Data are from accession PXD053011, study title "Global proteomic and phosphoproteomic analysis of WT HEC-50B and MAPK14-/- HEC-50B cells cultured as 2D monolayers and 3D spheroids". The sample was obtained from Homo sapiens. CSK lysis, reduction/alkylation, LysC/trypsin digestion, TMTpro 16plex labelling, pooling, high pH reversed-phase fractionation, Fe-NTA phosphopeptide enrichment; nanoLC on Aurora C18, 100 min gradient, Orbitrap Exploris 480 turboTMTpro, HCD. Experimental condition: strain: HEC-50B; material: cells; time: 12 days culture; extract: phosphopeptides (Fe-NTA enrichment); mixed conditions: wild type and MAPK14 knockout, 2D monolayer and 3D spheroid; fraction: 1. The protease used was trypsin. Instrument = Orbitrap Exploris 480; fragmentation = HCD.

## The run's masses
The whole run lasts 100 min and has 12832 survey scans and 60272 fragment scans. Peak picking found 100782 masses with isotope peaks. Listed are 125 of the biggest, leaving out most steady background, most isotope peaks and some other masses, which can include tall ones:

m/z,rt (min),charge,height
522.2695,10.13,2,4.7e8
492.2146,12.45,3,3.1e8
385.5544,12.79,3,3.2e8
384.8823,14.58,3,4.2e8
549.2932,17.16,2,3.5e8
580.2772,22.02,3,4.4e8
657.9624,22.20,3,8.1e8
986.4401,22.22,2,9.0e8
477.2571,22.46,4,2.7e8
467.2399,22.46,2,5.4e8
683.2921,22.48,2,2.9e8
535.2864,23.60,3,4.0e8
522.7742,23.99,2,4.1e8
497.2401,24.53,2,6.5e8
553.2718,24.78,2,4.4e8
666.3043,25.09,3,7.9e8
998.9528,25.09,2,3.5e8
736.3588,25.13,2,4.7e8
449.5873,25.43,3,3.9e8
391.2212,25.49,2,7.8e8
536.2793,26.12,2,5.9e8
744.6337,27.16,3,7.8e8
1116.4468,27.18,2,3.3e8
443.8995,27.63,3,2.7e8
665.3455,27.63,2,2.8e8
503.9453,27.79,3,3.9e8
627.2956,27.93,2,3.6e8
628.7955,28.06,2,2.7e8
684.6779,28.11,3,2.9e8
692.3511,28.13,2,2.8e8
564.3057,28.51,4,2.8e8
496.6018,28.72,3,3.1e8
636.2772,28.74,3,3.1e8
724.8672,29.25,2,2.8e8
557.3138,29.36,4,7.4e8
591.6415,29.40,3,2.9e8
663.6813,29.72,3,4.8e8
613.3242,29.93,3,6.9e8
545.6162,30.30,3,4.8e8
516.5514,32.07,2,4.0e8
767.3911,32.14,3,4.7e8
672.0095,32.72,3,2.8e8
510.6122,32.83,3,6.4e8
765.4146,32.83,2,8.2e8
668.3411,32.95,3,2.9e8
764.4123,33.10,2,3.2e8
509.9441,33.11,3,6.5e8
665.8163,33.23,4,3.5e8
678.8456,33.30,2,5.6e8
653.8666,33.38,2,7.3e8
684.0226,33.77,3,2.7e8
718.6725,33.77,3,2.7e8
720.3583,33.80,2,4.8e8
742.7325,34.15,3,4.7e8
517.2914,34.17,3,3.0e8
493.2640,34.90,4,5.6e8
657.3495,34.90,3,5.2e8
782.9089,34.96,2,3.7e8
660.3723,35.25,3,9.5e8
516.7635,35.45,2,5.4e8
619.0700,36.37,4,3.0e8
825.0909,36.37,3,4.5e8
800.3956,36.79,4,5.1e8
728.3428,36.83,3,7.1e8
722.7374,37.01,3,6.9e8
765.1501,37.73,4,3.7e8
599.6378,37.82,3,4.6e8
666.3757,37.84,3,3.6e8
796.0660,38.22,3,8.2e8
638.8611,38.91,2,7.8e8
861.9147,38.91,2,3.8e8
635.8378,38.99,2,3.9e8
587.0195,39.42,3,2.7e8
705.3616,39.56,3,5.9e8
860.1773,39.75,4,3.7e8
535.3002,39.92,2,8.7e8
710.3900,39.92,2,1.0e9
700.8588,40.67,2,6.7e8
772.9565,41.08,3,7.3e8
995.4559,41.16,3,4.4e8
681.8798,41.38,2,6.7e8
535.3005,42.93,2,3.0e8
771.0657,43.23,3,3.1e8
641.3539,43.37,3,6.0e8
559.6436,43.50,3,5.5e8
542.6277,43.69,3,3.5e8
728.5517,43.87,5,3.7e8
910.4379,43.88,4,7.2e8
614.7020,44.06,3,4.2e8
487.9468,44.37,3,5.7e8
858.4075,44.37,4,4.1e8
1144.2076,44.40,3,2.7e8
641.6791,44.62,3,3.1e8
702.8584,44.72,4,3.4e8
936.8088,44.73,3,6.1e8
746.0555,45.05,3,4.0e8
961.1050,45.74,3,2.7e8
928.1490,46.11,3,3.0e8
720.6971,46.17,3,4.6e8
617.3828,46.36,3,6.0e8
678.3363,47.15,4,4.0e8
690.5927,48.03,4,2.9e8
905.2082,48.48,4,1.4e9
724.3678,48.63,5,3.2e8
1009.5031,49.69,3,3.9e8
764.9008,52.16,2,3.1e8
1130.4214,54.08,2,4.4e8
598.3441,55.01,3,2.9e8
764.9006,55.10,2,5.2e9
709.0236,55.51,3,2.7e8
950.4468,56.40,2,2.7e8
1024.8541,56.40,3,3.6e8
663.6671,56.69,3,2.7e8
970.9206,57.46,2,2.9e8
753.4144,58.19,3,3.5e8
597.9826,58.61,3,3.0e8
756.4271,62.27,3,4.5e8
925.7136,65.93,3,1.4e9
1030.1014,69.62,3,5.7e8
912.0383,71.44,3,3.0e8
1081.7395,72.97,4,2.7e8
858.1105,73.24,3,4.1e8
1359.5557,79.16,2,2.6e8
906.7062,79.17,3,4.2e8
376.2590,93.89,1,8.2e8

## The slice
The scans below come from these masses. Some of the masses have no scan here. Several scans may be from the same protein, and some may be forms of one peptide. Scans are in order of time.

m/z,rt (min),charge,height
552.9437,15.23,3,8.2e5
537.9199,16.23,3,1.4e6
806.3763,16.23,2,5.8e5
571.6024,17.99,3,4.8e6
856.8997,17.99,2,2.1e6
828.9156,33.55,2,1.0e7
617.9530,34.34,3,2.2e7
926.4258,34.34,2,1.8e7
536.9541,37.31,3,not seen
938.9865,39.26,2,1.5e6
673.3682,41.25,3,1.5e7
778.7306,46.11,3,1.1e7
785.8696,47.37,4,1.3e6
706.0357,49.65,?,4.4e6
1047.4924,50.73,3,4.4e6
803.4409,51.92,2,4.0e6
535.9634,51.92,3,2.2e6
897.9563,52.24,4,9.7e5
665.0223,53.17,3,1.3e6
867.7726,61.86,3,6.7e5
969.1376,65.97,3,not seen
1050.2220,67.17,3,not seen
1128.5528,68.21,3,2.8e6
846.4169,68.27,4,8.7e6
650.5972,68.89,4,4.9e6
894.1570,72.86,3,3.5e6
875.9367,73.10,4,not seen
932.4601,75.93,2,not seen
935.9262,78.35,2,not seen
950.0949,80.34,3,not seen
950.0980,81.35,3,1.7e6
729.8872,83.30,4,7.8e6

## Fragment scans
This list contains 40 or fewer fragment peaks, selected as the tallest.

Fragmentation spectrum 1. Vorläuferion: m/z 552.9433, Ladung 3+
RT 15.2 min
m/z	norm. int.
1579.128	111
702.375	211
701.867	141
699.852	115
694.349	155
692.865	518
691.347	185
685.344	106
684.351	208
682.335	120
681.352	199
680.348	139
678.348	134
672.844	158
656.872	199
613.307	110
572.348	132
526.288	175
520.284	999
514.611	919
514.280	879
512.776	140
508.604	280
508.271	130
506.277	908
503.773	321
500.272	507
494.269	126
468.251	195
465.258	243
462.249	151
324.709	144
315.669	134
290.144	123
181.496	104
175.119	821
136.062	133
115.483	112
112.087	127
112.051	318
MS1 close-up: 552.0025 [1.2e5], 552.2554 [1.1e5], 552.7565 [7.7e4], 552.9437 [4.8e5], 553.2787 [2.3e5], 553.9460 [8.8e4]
Ions assigned: -
Matches: unknown

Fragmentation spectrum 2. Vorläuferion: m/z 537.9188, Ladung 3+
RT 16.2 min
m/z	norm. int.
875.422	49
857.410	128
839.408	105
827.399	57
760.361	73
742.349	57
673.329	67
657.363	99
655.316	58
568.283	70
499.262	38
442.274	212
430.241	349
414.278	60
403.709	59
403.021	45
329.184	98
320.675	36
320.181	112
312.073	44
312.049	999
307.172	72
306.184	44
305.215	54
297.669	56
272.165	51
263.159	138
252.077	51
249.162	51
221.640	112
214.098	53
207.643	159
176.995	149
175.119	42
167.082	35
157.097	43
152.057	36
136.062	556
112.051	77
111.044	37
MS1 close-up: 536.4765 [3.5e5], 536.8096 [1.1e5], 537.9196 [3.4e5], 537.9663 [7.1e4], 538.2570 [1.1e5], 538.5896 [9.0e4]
Ions assigned: 175.12 y1; 221.64 b1++; 263.16 b2-H2O++; 272.17 b2++; 305.22 tag ion; 320.18 b3-H2O++; 320.68 b3-NH3++; 329.18 b3++; 414.28 a1; 430.24 y4; 442.27 b1; 499.26 y5-H3PO4; 657.36 b3; 673.33 y7-H3PO4; 760.36 y8-H3PO4; 857.41 y9-H3PO4
Matches:
1. [TMTpro]-HTNPSSSS[Phospho]PGTR (0.95)
From: Transforming growth factor-beta receptor-associated protein 1 (TGFBRAP1, Q8WUH2)

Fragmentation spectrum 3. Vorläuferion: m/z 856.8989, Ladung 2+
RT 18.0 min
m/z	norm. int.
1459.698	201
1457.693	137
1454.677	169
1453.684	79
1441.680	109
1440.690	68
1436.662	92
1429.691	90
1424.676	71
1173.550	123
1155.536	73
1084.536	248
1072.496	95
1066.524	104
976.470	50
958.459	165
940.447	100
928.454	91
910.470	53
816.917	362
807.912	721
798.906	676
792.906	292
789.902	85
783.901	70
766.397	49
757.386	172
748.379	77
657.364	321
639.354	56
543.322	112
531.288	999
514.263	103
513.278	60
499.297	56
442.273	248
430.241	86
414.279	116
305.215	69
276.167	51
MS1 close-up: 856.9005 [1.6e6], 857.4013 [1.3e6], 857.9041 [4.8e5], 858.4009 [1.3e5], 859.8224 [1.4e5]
Against scan 2, the neutral mass is about 101.05 Da heavier. The peaks in common include scan 2's b1 and b3. Shifted by that mass: that scan's y1 to 276.17 (y2 here), y4 to 531.29 (y5 here).
Ions assigned: 276.17 y2; 305.22 tag ion; 414.28 a1; 442.27 b1; 513.28 y5-H2O; 514.26 y5-NH3; 531.29 y5; 543.32 b2; 639.35 b3-H2O; 657.36 b3; 748.38 b12-H3PO4++; 807.91 precursor-H3PO4++; 910.47 b6-H2O; 958.46 y10-H3PO4; 1072.50 y11-H3PO4; 1084.54 b8-H3PO4; 1173.55 y12-H3PO4
Matches:
1. [TMTpro]-HTNPSSSS[Phospho]PGTRT (0.85)
2. [TMTpro]-HTNPSS[Phospho]SSPGTRT (0.05)
Localization is not certain.
From: Transforming growth factor-beta receptor-associated protein 1 (TGFBRAP1, Q8WUH2)

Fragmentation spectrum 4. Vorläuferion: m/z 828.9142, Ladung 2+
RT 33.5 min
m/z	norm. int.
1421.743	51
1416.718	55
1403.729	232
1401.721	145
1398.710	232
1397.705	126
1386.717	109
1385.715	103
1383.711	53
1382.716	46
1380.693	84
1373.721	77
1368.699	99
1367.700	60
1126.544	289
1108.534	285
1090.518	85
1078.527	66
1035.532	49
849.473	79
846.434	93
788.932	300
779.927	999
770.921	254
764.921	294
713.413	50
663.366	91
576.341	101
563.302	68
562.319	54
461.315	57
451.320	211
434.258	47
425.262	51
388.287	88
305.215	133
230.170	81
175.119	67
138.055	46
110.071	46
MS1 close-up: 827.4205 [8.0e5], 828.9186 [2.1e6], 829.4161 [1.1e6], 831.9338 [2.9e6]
Ions assigned: 305.22 tag ion; 451.32 y1; 461.32 b1; 576.34 b2; 713.41 y3; 779.93 precursor-H3PO4++; 846.43 b5-H3PO4; 1108.53 b7-H3PO4
Matches:
1. [TMTpro]-RDNSS[Phospho]FDK[TMTpro] (0.60)
2. [TMTpro]-RDNS[Phospho]SFDK[TMTpro] (0.40)
Localization is not certain.
From: R3H domain-containing protein 1 (R3HDM1, Q15032)

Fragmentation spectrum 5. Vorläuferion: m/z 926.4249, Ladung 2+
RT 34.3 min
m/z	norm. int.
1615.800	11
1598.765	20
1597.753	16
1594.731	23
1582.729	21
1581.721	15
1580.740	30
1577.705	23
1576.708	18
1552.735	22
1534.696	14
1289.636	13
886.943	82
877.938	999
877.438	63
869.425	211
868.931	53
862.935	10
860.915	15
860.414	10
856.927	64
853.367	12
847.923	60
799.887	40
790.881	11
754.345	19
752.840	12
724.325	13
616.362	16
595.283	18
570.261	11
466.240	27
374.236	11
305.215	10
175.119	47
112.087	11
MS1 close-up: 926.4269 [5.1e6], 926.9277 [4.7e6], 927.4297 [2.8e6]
Ions assigned: 112.09 R-NH3 immonium; 175.12 y1; 305.22 tag ion; 466.24 y3; 595.28 y4; 616.36 b3-H3PO4; 724.33 y5; 853.37 y6; 877.44 precursor-H3PO4++
Matches:
1. [TMTpro]-S[Phospho]IEEREEEYQR (0.90)
From: R3H domain-containing protein 1 (R3HDM1, Q15032) (or a close relative)

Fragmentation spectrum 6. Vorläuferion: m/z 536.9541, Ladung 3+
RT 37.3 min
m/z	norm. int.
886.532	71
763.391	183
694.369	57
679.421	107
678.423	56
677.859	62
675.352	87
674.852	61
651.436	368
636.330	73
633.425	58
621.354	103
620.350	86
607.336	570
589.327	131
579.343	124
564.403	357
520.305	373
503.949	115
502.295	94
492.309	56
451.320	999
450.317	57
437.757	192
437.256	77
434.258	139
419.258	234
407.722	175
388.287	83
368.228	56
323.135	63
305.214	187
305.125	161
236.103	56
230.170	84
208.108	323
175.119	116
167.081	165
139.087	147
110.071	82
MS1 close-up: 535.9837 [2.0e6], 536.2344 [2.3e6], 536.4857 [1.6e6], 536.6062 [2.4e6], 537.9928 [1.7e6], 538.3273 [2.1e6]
Ions assigned: 305.21 tag ion; 419.26 b1; 451.32 y1; 492.31 a2; 502.30 b2-H2O; 520.31 b2; 564.40 y2; 579.34 a3; 589.33 b3-H2O; 607.34 b3; 633.43 y3-H2O; 651.44 y3; 694.37 b4; 763.39 b5-H3PO4
Matches:
1. [TMTpro]-NTSSS[Phospho]PSLK[TMTpro] (0.95)
From: Transcription factor SOX-13 (SOX13, Q9UN79)

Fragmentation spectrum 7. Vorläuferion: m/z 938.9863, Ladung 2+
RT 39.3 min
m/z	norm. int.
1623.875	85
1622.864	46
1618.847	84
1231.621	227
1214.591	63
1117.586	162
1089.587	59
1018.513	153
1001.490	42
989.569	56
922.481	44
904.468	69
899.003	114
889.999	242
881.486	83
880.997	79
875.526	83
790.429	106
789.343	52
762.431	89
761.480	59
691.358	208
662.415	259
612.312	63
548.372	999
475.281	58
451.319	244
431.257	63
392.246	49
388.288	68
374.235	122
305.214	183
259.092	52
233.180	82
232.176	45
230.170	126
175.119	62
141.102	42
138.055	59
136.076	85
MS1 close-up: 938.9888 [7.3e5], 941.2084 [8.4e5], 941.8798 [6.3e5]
Ions assigned: 305.21 tag ion; 392.25 b1; 451.32 y1; 475.28 b2-H3PO4; 548.37 y2; 662.42 y3; 691.36 b4-H3PO4; 761.48 y4; 790.43 b5-H3PO4; 875.53 y5; 890.00 precursor-H3PO4++; 904.47 b6-H3PO4; 989.57 y6; 1018.51 b7-H3PO4; 1117.59 b8-H3PO4; 1231.62 b9-H3PO4
Matches:
1. [TMTpro]-ST[Phospho]SEVNNVNPK[TMTpro] (0.45)
2. [TMTpro]-STS[Phospho]EVNNVNPK[TMTpro] (0.30)
3. [TMTpro]-S[Phospho]TSEVNNVNPK[TMTpro] (0.20)
Localization is not certain.
From: Zinc finger protein 280D (ZNF280D, Q6N043)

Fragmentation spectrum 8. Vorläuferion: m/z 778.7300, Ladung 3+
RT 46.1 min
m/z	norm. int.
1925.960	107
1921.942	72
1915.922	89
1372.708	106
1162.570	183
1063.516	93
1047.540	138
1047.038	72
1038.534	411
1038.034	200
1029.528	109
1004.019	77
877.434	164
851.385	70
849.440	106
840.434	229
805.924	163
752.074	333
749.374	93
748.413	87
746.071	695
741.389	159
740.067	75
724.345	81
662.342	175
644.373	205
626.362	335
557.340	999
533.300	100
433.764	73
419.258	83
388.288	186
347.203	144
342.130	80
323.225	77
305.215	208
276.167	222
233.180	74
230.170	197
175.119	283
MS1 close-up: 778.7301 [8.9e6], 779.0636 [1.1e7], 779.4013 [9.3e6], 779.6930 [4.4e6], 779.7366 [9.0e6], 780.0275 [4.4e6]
Ions assigned: 175.12 y1; 276.17 y2; 305.22 tag ion; 347.20 y3; 419.26 b1; 533.30 b2; 557.34 y5; 626.36 y6-H3PO4; 662.34 b3; 724.35 y6; 741.39 y7-H3PO4; 746.07 precursor-H3PO4+++; 748.41 b7++; 749.37 b4; 805.92 b8++; 840.43 b9-H3PO4++; 849.44 a5; 877.43 b5; 1063.52 b6; 1915.92 y13
Matches:
1. [TMTpro]-NNESQWK[TMTpro]DS[Phospho]PLATR (0.99)
From: Ubiquitin conjugation factor E4 B (UBE4B, O95155)

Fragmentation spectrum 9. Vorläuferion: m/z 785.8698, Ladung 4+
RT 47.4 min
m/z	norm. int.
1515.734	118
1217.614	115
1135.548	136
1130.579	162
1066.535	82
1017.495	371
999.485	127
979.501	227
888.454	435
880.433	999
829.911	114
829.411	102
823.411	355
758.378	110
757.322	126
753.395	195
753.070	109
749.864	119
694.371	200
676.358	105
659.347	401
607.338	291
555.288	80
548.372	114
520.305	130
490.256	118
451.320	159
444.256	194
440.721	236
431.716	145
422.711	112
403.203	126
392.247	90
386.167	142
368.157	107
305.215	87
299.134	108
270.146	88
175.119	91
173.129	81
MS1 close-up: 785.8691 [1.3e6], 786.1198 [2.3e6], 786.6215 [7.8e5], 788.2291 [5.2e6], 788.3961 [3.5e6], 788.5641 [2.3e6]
Ions assigned: 175.12 y1; 299.13 internal PSN; 305.22 tag ion; 386.17 internal SPSN; 392.25 b1; 444.26 y4-H3PO4; 520.31 b2; 607.34 b3; 659.35 y6-H3PO4; 676.36 b4-H2O; 694.37 b4; 757.32 y6; 758.38 y14-H3PO4++; 823.41 b5; 880.43 b6; 888.45 y8-H3PO4; 979.50 b7; 1017.50 y9-H3PO4; 1066.54 b8; 1130.58 y10-H3PO4; 1135.55 b9-H2O; 1217.61 y11-H3PO4; 1515.73 y14-H3PO4
Matches:
1. [TMTpro]-SQSSEGVSSLSSSPSNSLETQSQSLS[Phospho]R (0.55)
2. [TMTpro]-SQSSEGVSSLSSSPSNSLETQSQS[Phospho]LSR (0.40)
Localization is not certain.
From: Ubiquitin conjugation factor E4 B (UBE4B, O95155)

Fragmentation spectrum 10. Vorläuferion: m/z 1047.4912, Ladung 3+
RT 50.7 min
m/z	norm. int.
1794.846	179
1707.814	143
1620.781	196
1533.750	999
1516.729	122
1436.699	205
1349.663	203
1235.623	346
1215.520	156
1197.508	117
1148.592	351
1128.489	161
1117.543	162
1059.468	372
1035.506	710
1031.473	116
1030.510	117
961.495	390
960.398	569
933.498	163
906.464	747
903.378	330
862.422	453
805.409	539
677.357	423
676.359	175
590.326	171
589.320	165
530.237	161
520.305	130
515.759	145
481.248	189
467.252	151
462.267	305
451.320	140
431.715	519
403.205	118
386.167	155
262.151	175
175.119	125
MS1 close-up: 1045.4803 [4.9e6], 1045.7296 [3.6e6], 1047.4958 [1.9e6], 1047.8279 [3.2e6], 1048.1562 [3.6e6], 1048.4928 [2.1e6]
Ions assigned: 175.12 y1; 262.15 y2; 386.17 internal SPSN; 462.27 y4; 520.31 b2; 589.32 b3-H3PO4; 590.33 y5; 676.36 b4-H3PO4; 677.36 y6; 805.41 y7; 862.42 b6-H3PO4; 903.38 b5; 906.46 y8; 960.40 b6; 961.50 b7-H3PO4; 1031.47 a7; 1035.51 y9; 1059.47 b7; 1128.49 b8-H2O; 1148.59 y10; 1215.52 b9-H2O; 1235.62 y11; 1349.66 y12; 1436.70 y13; 1516.73 y14-NH3; 1533.75 y14; 1620.78 y15; 1707.81 y16; 1794.85 y17
Matches:
1. [TMTpro]-SQS[Phospho]SEGVSSLSSSPSNSLETQSQSLSR (0.75)
2. [TMTpro]-SQSS[Phospho]EGVSSLSSSPSNSLETQSQSLSR (0.20)
Localization is not certain.
From: Ubiquitin conjugation factor E4 B (UBE4B, O95155)

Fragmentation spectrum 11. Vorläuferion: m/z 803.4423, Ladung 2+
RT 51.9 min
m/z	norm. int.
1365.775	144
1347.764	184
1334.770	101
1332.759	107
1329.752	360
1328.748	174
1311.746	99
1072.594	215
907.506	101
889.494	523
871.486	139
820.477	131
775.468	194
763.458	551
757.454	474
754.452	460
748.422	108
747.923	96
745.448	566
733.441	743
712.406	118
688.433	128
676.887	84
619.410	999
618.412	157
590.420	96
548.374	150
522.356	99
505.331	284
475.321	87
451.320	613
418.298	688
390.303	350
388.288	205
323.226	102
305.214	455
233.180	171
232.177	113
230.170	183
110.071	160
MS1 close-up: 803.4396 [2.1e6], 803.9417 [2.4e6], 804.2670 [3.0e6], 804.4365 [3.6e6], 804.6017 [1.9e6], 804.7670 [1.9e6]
Ions assigned: 305.21 tag ion; 390.30 a1; 418.30 b1; 451.32 y1; 505.33 b2; 522.36 y2; 590.42 a3; 618.41 b3; 619.41 y3; 688.43 y4-H3PO4; 733.44 b4; 754.45 precursor-H3PO4++; 775.47 y5-H3PO4; 820.48 b5; 889.49 b6-H3PO4
Matches:
1. [TMTpro]-ISLDSS[Phospho]PAK[TMTpro] (0.99)
From: Transcription factor SOX-13 (SOX13, Q9UN79)

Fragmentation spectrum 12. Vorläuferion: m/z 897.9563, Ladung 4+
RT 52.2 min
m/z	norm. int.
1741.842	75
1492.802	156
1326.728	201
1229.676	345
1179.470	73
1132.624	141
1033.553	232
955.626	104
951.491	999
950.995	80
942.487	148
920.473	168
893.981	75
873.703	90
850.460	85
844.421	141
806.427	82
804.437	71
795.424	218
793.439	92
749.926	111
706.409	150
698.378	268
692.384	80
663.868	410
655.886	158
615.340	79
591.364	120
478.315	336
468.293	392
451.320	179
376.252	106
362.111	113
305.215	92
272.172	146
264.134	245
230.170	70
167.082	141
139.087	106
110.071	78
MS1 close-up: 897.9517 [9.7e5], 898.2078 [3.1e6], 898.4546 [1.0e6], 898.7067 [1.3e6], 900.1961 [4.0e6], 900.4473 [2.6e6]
Ions assigned: 110.07 H immonium; 272.17 y2; 305.22 tag ion; 362.11 internal PPS[Phospho]; 376.25 b1; 468.29 y4; 478.32 b3++; 591.36 b5++; 615.34 y11++; 655.89 b6++; 663.87 y12++; 692.38 y6; 698.38 y13-H3PO4++; 706.41 b7++; 749.93 b8++; 793.44 b9++; 795.42 y15-H3PO4++; 806.43 y7; 844.42 y15++; 850.46 b10++; 893.98 b11++; 920.47 y8; 942.49 b12-H2O++; 951.49 b12++; 955.63 b3; 1033.55 y9; 1132.62 y10; 1229.68 y11; 1326.73 y12; 1492.80 y14-H3PO4
Matches:
1. [TMTpro]-AFK[TMTpro]PEETSSNSDPPS[Phospho]PPVLNNSHPVPR (0.99)
From: Zinc finger C3H1 domain-containing protein (ZFC3H1, O60293)

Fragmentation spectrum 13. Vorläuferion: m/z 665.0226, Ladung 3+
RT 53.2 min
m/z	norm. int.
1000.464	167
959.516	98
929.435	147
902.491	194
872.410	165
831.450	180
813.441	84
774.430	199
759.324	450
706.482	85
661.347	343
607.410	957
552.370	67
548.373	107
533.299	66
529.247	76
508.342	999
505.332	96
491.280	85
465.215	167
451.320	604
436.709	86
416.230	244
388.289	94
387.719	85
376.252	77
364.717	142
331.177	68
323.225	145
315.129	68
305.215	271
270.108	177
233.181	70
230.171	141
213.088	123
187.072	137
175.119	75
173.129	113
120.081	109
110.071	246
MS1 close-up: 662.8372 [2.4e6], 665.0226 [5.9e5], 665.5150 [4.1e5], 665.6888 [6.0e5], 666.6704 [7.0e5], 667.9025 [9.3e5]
Ions assigned: 187.07 internal GE; 305.22 tag ion; 315.13 internal GAGE; 376.25 b1; 451.32 y1; 508.34 y2; 607.41 y3; 661.35 b4-H3PO4; 706.48 y4; 759.32 b4; 774.43 b5-H3PO4; 831.45 b6-H3PO4; 872.41 b5; 902.49 b7-H3PO4; 929.44 b6; 959.52 b8-H3PO4; 1000.46 b7
Matches:
1. [TMTpro]-AS[Phospho]TDLGAGETVVGK[TMTpro] (0.70)
2. [TMTpro]-AST[Phospho]DLGAGETVVGK[TMTpro] (0.25)
Localization is not certain.
From: R3H domain-containing protein 1 (R3HDM1, Q15032)

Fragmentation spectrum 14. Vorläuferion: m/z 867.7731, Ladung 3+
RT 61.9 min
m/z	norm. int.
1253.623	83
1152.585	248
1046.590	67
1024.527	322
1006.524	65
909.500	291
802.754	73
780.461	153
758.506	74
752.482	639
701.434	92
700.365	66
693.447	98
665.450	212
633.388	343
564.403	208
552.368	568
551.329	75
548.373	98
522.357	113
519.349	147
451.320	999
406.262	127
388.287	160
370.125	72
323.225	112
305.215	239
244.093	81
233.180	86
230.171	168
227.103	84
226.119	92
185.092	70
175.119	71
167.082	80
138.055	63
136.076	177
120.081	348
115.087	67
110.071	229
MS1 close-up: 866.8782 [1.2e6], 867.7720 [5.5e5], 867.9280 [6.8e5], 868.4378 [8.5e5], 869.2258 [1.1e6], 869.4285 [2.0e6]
Ions assigned: 120.08 F immonium; 244.09 internal DQ; 305.22 tag ion; 406.26 b1; 451.32 y1; 519.35 b2; 552.37 y2; 633.39 b3; 665.45 y3; 752.48 y4; 780.46 b4; 909.50 b5; 1006.52 b6-H2O; 1024.53 b6; 1152.59 b7; 1253.62 b8
Matches:
1. [TMTpro]-TLNFEDQTS[Phospho]TDNVSITK[TMTpro] (0.55)
2. [TMTpro]-TLNFEDQTST[Phospho]DNVSITK[TMTpro] (0.35)
3. [TMTpro]-TLNFEDQT[Phospho]STDNVSITK[TMTpro] (0.05)
Localization is not certain.
From: Zinc finger C3H1 domain-containing protein (ZFC3H1, O60293)

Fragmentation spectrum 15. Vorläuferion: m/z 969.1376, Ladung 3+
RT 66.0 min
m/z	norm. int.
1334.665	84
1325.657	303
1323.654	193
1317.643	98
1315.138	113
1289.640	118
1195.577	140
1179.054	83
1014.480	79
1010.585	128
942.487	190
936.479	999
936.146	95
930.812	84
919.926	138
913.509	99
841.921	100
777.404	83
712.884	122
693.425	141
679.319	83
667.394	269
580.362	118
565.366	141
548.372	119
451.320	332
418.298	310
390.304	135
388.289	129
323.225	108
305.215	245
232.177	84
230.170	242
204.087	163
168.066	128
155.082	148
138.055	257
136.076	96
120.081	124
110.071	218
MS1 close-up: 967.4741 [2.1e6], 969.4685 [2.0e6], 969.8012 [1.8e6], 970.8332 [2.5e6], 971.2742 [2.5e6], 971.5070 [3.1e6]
Ions assigned: 120.08 F immonium; 136.08 Y immonium; 305.22 tag ion; 390.30 a1; 418.30 b1; 451.32 y1; 565.37 b2; 580.36 y2; 667.39 y3; 693.43 b3; 712.88 y9++; 777.40 y10++; 841.92 y11++; 913.51 b5; 936.48 precursor-H3PO4+++; 1014.48 b14-H3PO4++; 1179.05 b17-H3PO4++; 1195.58 y17-H3PO4++
Matches:
1. [TMTpro]-LFQGYET[Phospho]EEREETELSEK[TMTpro] (0.95)
From: Male-specific lethal 1 homolog (MSL1, Q68DK7)

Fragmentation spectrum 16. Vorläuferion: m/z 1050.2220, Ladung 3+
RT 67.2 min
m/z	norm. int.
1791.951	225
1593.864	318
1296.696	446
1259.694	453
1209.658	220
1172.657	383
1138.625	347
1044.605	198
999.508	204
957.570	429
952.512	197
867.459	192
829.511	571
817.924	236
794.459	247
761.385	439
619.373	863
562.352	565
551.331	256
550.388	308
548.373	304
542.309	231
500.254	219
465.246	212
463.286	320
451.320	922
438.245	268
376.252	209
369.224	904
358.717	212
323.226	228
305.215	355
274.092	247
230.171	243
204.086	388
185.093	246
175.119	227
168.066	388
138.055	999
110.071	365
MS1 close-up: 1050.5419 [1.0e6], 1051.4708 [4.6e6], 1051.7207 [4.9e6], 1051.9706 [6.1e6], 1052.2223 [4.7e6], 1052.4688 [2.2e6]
Ions assigned: 175.12 y1; 185.09 internal SP; 305.22 tag ion; 369.22 y3; 376.25 b1; 438.25 y4-H3PO4; 463.29 b2; 551.33 y5-H3PO4; 562.35 b3; 619.37 b4; 829.51 b6; 957.57 b7; 1044.61 b8; 1138.63 y11-H3PO4; 1172.66 b10; 1209.66 y12-H3PO4; 1259.69 b11; 1296.70 y13-H3PO4; 1593.86 y16-H3PO4; 1791.95 y18-H3PO4
Matches:
1. [TMTpro]-ASVGPLQSGASPTPSISASASTLQLS[Phospho]PPR (0.90)
From: Zinc finger protein 280D (ZNF280D, Q6N043)

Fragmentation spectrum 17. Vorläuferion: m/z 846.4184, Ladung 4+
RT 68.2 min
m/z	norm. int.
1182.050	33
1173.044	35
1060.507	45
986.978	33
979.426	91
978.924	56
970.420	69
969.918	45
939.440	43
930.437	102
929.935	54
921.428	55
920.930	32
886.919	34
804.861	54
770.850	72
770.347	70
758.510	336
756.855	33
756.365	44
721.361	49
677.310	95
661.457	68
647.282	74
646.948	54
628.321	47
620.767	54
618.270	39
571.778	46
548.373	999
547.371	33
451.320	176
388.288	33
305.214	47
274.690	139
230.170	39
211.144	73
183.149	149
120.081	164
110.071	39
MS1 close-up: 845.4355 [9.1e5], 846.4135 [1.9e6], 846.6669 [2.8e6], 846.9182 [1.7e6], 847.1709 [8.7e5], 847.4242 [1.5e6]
Ions assigned: 110.07 H immonium; 120.08 F immonium; 183.15 internal PL-CO; 211.14 internal PL; 274.69 y2++; 305.21 tag ion; 451.32 y1; 548.37 y2; 571.78 b8-H3PO4++; 620.77 b8++; 628.32 b9-H3PO4++; 661.46 y3; 677.31 b9++; 721.36 b10-H3PO4++; 758.51 y4; 770.35 b10++; 770.85 b10++ isotope; 804.86 b11-H2O++; 978.92 b15-H2O++; 979.43 b15-H2O++ isotope
Matches:
1. [TMTpro]-TDRGSHS[Phospho]DLWSSSSSLESSSFPLPK[TMTpro] (0.45)
2. [TMTpro]-TDRGS[Phospho]HSDLWSSSSSLESSSFPLPK[TMTpro] (0.35)
3. [TMTpro]-T[Phospho]DRGSHSDLWSSSSSLESSSFPLPK[TMTpro] (0.10)
Localization is not certain.
From: Protein KIBRA (WWC1, Q8IX03)

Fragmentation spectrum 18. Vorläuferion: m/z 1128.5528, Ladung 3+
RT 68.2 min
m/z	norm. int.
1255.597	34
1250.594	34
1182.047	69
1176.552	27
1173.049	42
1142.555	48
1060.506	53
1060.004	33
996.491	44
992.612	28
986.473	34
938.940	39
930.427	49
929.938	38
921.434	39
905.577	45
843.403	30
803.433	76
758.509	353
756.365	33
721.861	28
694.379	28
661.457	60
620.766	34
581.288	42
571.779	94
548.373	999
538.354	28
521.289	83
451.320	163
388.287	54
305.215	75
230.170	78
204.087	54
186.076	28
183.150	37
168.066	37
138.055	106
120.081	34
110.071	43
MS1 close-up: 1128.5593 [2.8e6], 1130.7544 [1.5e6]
Ions assigned: 110.07 H immonium; 120.08 F immonium; 305.22 tag ion; 451.32 y1; 521.29 b2; 548.37 y2; 571.78 b8-H3PO4++; 620.77 b8++; 661.46 y3; 758.51 y4; 803.43 b5-H3PO4; 905.58 y5; 938.94 b15-H3PO4++; 992.61 y6; 1060.00 b17-H3PO4++; 1060.51 b17-H3PO4++ isotope; 1142.56 b8-H3PO4
Matches:
1. [TMTpro]-TDRGS[Phospho]HSDLWSSSSSLESSSFPLPK[TMTpro] isolated at M+1 (0.60)
2. [TMTpro]-TDRGSHS[Phospho]DLWSSSSSLESSSFPLPK[TMTpro] isolated at M+1 (0.25)
Localization is not certain.
From: Protein KIBRA (WWC1, Q8IX03)

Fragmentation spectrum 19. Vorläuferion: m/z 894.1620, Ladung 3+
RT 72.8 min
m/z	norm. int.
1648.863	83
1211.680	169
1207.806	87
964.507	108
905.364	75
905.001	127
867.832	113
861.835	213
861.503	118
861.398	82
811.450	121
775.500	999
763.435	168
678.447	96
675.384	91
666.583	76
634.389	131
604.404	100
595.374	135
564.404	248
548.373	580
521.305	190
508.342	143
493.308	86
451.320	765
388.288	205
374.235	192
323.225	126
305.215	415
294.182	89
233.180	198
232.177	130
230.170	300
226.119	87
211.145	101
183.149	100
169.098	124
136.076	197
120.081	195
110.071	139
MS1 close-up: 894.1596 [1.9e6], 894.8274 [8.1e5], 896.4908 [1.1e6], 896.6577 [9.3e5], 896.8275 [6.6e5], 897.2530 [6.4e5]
Ions assigned: 120.08 F immonium; 136.08 Y immonium; 305.22 tag ion; 451.32 y1; 521.31 b2-H3PO4; 564.40 y2; 604.40 y5++; 634.39 b3-H3PO4; 678.45 y3; 763.44 b4-H3PO4; 775.50 y4; 861.50 precursor-H3PO4+++; 861.84 precursor-H3PO4+++ isotope; 964.51 b6-H3PO4; 1207.81 y5
Matches:
1. [TMTpro]-S[Phospho]FLESNYFTK[TMTpro]PNLK[TMTpro] (0.90)
From: Zinc finger C3H1 domain-containing protein (ZFC3H1, O60293)

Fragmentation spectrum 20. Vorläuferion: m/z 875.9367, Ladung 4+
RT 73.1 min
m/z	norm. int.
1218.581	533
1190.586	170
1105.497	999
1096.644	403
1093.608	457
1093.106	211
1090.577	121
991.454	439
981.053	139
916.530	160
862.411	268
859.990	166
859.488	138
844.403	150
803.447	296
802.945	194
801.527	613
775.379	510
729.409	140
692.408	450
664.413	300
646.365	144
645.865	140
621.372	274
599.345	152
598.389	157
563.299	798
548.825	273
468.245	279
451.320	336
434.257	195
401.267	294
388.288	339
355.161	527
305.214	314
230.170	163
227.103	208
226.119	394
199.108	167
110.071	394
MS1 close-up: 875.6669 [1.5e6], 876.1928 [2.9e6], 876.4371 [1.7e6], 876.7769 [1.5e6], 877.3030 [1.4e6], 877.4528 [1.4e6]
Ions assigned: 110.07 H immonium; 199.11 internal EP-CO; 226.12 internal PQ; 227.10 internal EP; 305.21 tag ion; 355.16 internal PQE; 401.27 y4++; 434.26 b1; 451.32 y1; 468.25 internal IPQE; 548.83 y7-H3PO4++; 563.30 b2; 645.87 y9-H3PO4++; 646.37 y9-H3PO4++ isotope; 775.38 b4; 801.53 y4; 802.95 y12-H3PO4++; 803.45 y12-H3PO4++ isotope; 844.40 b5-H2O; 859.49 y13-H3PO4++; 859.99 y13-H3PO4++ isotope; 862.41 b5; 991.45 b6; 1093.11 y17-H3PO4++; 1093.61 y17-H3PO4++ isotope; 1096.64 y7-H3PO4; 1105.50 b7; 1190.59 a8; 1218.58 b8
Matches:
1. [TMTpro]-EEPDSENIPQELLSNLGHPES[Phospho]PPRK[TMTpro] (0.90)
From: S-phase kinase-associated protein 2 (SKP2, Q13309)

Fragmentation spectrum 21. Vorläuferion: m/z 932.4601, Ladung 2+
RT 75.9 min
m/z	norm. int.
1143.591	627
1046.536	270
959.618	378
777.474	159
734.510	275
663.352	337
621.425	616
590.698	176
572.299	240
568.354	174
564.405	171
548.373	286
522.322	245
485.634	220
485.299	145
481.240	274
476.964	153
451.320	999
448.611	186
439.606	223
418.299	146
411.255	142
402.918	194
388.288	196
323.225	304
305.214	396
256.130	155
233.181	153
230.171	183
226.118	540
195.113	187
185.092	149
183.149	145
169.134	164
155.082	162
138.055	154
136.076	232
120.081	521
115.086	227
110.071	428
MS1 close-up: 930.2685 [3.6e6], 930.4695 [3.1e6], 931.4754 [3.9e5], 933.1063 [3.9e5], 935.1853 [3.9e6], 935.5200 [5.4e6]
Ions assigned: -
Matches: no peptide assigned

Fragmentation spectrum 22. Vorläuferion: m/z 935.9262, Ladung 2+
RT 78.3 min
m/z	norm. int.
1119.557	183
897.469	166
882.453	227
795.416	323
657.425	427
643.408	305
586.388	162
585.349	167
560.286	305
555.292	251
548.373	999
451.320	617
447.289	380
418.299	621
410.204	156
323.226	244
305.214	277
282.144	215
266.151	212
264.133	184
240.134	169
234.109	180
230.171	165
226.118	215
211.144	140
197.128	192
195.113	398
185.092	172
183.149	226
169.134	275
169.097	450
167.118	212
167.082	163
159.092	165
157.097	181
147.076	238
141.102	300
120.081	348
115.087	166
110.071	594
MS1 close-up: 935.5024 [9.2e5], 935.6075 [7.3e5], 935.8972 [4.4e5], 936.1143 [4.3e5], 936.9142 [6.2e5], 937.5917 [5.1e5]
Ions assigned: 120.08 F immonium; 147.08 y1; 234.11 y2; 305.21 tag ion; 418.30 b1; 795.42 b4; 882.45 b5
Matches:
1. [TMTpro]-IDFDSVS[Phospho]SIMASSQ (0.35)
2. [TMTpro]-IDFDSVSSIMAS[Phospho]SQ (0.25)
3. [TMTpro]-IDFDSVSS[Phospho]IMASSQ (0.20)
Localization is not certain.
From: Eukaryotic translation initiation factor 3 subunit K (EIF3K, Q9UBQ5)

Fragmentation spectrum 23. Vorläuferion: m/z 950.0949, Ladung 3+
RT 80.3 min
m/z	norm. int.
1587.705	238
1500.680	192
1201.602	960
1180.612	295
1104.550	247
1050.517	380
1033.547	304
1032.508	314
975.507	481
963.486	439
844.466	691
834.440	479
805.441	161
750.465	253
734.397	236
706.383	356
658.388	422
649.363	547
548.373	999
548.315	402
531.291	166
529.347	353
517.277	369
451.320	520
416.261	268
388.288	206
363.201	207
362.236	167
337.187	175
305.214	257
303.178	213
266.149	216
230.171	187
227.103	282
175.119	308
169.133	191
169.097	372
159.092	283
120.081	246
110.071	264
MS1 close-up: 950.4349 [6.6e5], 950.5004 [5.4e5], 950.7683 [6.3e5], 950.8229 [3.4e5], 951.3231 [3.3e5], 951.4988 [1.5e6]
Ions assigned: 159.09 W immonium; 175.12 y1; 227.10 internal PE; 303.18 y2; 305.21 tag ion; 362.24 b1; 416.26 y3; 529.35 y4; 548.32 b2; 649.36 b3; 658.39 y5; 706.38 b4; 834.44 b5; 844.47 y6; 963.49 b6; 975.51 y7; 1032.51 b7-H2O; 1050.52 b7; 1104.55 y8; 1201.60 y9; 1500.68 y12-H3PO4; 1587.71 y13-H3PO4
Matches:
1. [TMTpro]-GWTGQESLSDS[Phospho]DPEMWELLQR (0.75)
2. [TMTpro]-GWTGQESLS[Phospho]DSDPEMWELLQR (0.25)
Localization is not certain.
From: Serine hydroxymethyltransferase, mitochondrial (SHMT2, P34897)

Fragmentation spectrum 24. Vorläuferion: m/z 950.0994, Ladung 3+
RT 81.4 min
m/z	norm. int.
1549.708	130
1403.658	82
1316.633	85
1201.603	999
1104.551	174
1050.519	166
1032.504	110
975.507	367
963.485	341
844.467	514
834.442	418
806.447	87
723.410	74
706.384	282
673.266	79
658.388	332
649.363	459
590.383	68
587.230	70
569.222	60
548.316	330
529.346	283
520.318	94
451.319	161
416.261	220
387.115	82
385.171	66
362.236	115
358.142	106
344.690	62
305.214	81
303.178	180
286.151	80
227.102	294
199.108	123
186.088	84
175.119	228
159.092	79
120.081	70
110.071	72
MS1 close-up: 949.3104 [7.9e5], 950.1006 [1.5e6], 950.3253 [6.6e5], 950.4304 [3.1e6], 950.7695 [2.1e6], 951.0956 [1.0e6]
Ions assigned: 159.09 W immonium; 175.12 y1; 186.09 internal GQ; 199.11 internal PE-CO; 227.10 internal PE; 286.15 y2-NH3; 303.18 y2; 305.21 tag ion; 358.14 internal PEM; 362.24 b1; 416.26 y3; 520.32 a2; 529.35 y4; 548.32 b2; 649.36 b3; 658.39 y5; 673.27 internal PEMWE; 706.38 b4; 806.45 a5; 834.44 b5; 844.47 y6; 963.49 b6; 975.51 y7; 1032.50 b7-H2O; 1050.52 b7; 1104.55 y8; 1201.60 y9; 1316.63 y10; 1403.66 y11; 1549.71 b12-H3PO4
Matches:
1. [TMTpro]-GWTGQESLS[Phospho]DSDPEMWELLQR (0.85)
2. [TMTpro]-GWTGQESLSDS[Phospho]DPEMWELLQR (0.10)
Localization is not certain.
From: Serine hydroxymethyltransferase, mitochondrial (SHMT2, P34897)

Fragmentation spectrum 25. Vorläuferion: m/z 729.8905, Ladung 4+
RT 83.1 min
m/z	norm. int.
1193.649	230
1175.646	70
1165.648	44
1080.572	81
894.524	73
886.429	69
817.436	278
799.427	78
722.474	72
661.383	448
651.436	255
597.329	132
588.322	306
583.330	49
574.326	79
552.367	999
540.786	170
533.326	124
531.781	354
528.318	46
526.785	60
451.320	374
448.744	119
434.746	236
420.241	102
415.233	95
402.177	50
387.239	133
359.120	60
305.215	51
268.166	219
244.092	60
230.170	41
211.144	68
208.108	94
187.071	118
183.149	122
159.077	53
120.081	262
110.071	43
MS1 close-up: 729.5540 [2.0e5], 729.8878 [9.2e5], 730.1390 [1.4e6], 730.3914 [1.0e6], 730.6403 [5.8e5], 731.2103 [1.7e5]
Ions assigned: 120.08 F immonium; 159.08 internal GE-CO; 183.15 internal LP-CO; 187.07 internal GE; 211.14 internal LP; 244.09 internal GEG; 268.17 internal PLG; 305.22 tag ion; 359.12 internal GEGD; 415.23 internal PLGF; 420.24 b1; 451.32 y1; 528.32 internal PLGFL; 533.33 b2; 552.37 y2; 651.44 y3; 661.38 b3; 722.47 y4; 817.44 b5-H3PO4; 894.52 y6; 1080.57 y8; 1175.65 y9-H2O
Matches:
1. [TMTpro]-DLQSS[Phospho]PPSLPLGFLGEGDAVTK[TMTpro] (0.75)
2. [TMTpro]-DLQS[Phospho]SPPSLPLGFLGEGDAVTK[TMTpro] (0.20)
Localization is not certain.
From: Transcription factor SOX-13 (SOX13, Q9UN79)

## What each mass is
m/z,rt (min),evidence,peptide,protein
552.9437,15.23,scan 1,unknown,-
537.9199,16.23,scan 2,[TMTpro]-HTNPSSSS[Phospho]PGTR,TGFBRAP1
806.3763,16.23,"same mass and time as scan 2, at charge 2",[TMTpro]-HTNPSSSS[Phospho]PGTR,TGFBRAP1
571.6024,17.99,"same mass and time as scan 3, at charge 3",[TMTpro]-HTNPSSSS[Phospho]PGTRT (site uncertain),TGFBRAP1
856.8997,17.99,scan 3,[TMTpro]-HTNPSSSS[Phospho]PGTRT (site uncertain),TGFBRAP1
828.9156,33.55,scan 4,[TMTpro]-RDNSS[Phospho]FDK[TMTpro] (site uncertain),R3HDM1
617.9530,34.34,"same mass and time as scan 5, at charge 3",[TMTpro]-S[Phospho]IEEREEEYQR,R3HDM1 (or a close relative)
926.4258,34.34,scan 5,[TMTpro]-S[Phospho]IEEREEEYQR,R3HDM1 (or a close relative)
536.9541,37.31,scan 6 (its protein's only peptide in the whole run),[TMTpro]-NTSSS[Phospho]PSLK[TMTpro],SOX13 (rests on one peptide)
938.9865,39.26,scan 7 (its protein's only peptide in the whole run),[TMTpro]-ST[Phospho]SEVNNVNPK[TMTpro] (site uncertain),ZNF280D (rests on one peptide)
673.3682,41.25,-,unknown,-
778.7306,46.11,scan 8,[TMTpro]-NNESQWK[TMTpro]DS[Phospho]PLATR,UBE4B
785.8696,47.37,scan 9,[TMTpro]-SQSSEGVSSLSSSPSNSLETQSQSLS[Phospho]R (site uncertain),UBE4B
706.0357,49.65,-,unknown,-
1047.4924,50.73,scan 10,[TMTpro]-SQS[Phospho]SEGVSSLSSSPSNSLETQSQSLSR (site uncertain),UBE4B
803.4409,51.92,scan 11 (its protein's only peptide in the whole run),[TMTpro]-ISLDSS[Phospho]PAK[TMTpro],SOX13 (rests on one peptide)
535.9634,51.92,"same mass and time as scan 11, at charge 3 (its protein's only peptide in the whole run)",[TMTpro]-ISLDSS[Phospho]PAK[TMTpro],SOX13 (rests on one peptide)
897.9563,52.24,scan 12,[TMTpro]-AFK[TMTpro]PEETSSNSDPPS[Phospho]PPVLNNSHPVPR,ZFC3H1
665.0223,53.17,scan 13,[TMTpro]-AS[Phospho]TDLGAGETVVGK[TMTpro] (site uncertain),R3HDM1
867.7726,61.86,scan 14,[TMTpro]-TLNFEDQTS[Phospho]TDNVSITK[TMTpro] (site uncertain),ZFC3H1
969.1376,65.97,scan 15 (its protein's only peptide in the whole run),[TMTpro]-LFQGYET[Phospho]EEREETELSEK[TMTpro],MSL1 (rests on one peptide)
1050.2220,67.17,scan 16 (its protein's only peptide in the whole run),[TMTpro]-ASVGPLQSGASPTPSISASASTLQLS[Phospho]PPR,ZNF280D (rests on one peptide)
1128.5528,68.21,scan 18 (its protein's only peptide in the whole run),[TMTpro]-TDRGS[Phospho]HSDLWSSSSSLESSSFPLPK[TMTpro] isolated at M+1 (site uncertain),WWC1 (rests on one peptide)
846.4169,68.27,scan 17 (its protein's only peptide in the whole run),[TMTpro]-TDRGSHS[Phospho]DLWSSSSSLESSSFPLPK[TMTpro] (site uncertain),WWC1 (rests on one peptide)
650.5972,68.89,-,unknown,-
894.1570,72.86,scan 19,[TMTpro]-S[Phospho]FLESNYFTK[TMTpro]PNLK[TMTpro],ZFC3H1
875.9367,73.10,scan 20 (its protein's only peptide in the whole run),[TMTpro]-EEPDSENIPQELLSNLGHPES[Phospho]PPRK[TMTpro],SKP2 (rests on one peptide)
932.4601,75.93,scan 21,unknown,-
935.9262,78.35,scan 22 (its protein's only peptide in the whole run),[TMTpro]-IDFDSVS[Phospho]SIMASSQ (site uncertain),EIF3K (rests on one peptide)
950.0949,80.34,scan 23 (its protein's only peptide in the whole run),[TMTpro]-GWTGQESLSDS[Phospho]DPEMWELLQR (site uncertain),SHMT2 (rests on one peptide)
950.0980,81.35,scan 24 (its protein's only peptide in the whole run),[TMTpro]-GWTGQESLS[Phospho]DSDPEMWELLQR (site uncertain),SHMT2 (rests on one peptide)
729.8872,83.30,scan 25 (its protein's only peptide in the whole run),[TMTpro]-DLQSS[Phospho]PPSLPLGFLGEGDAVTK[TMTpro] (site uncertain),SOX13 (rests on one peptide)

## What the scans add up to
- Scans 2 and 3: 2 peptides of Transforming growth factor-beta receptor-associated protein 1 (TGFBRAP1, Q8WUH2). These scans cover residues 848-860 of its 860 residues.
- Scans 4, 5 and 13: 3 peptides of R3H domain-containing protein 1 (R3HDM1, Q15032). These scans cover residues 258-265, 282-292 and 972-985 of its 1099 residues. 1 of the peptides could also come from a close relative.
- Scans 6, 11 and 25: 3 peptides of Transcription factor SOX-13 (SOX13, Q9UN79). These scans cover residues 306-314, 331-352 and 381-389 of its 622 residues.
- Scans 7 and 16: 2 peptides of Zinc finger protein 280D (ZNF280D, Q6N043). These scans cover residues 179-189 and 520-548 of its 979 residues.
- Scans 8, 9 and 10: 2 peptides of Ubiquitin conjugation factor E4 B (UBE4B, O95155). These scans cover residues 76-102 and 795-808 of its 1302 residues.
- Scans 12, 14 and 19: 3 peptides of Zinc finger C3H1 domain-containing protein (ZFC3H1, O60293). These scans cover residues 263-279, 641-667 and 1046-1059 of its 1989 residues.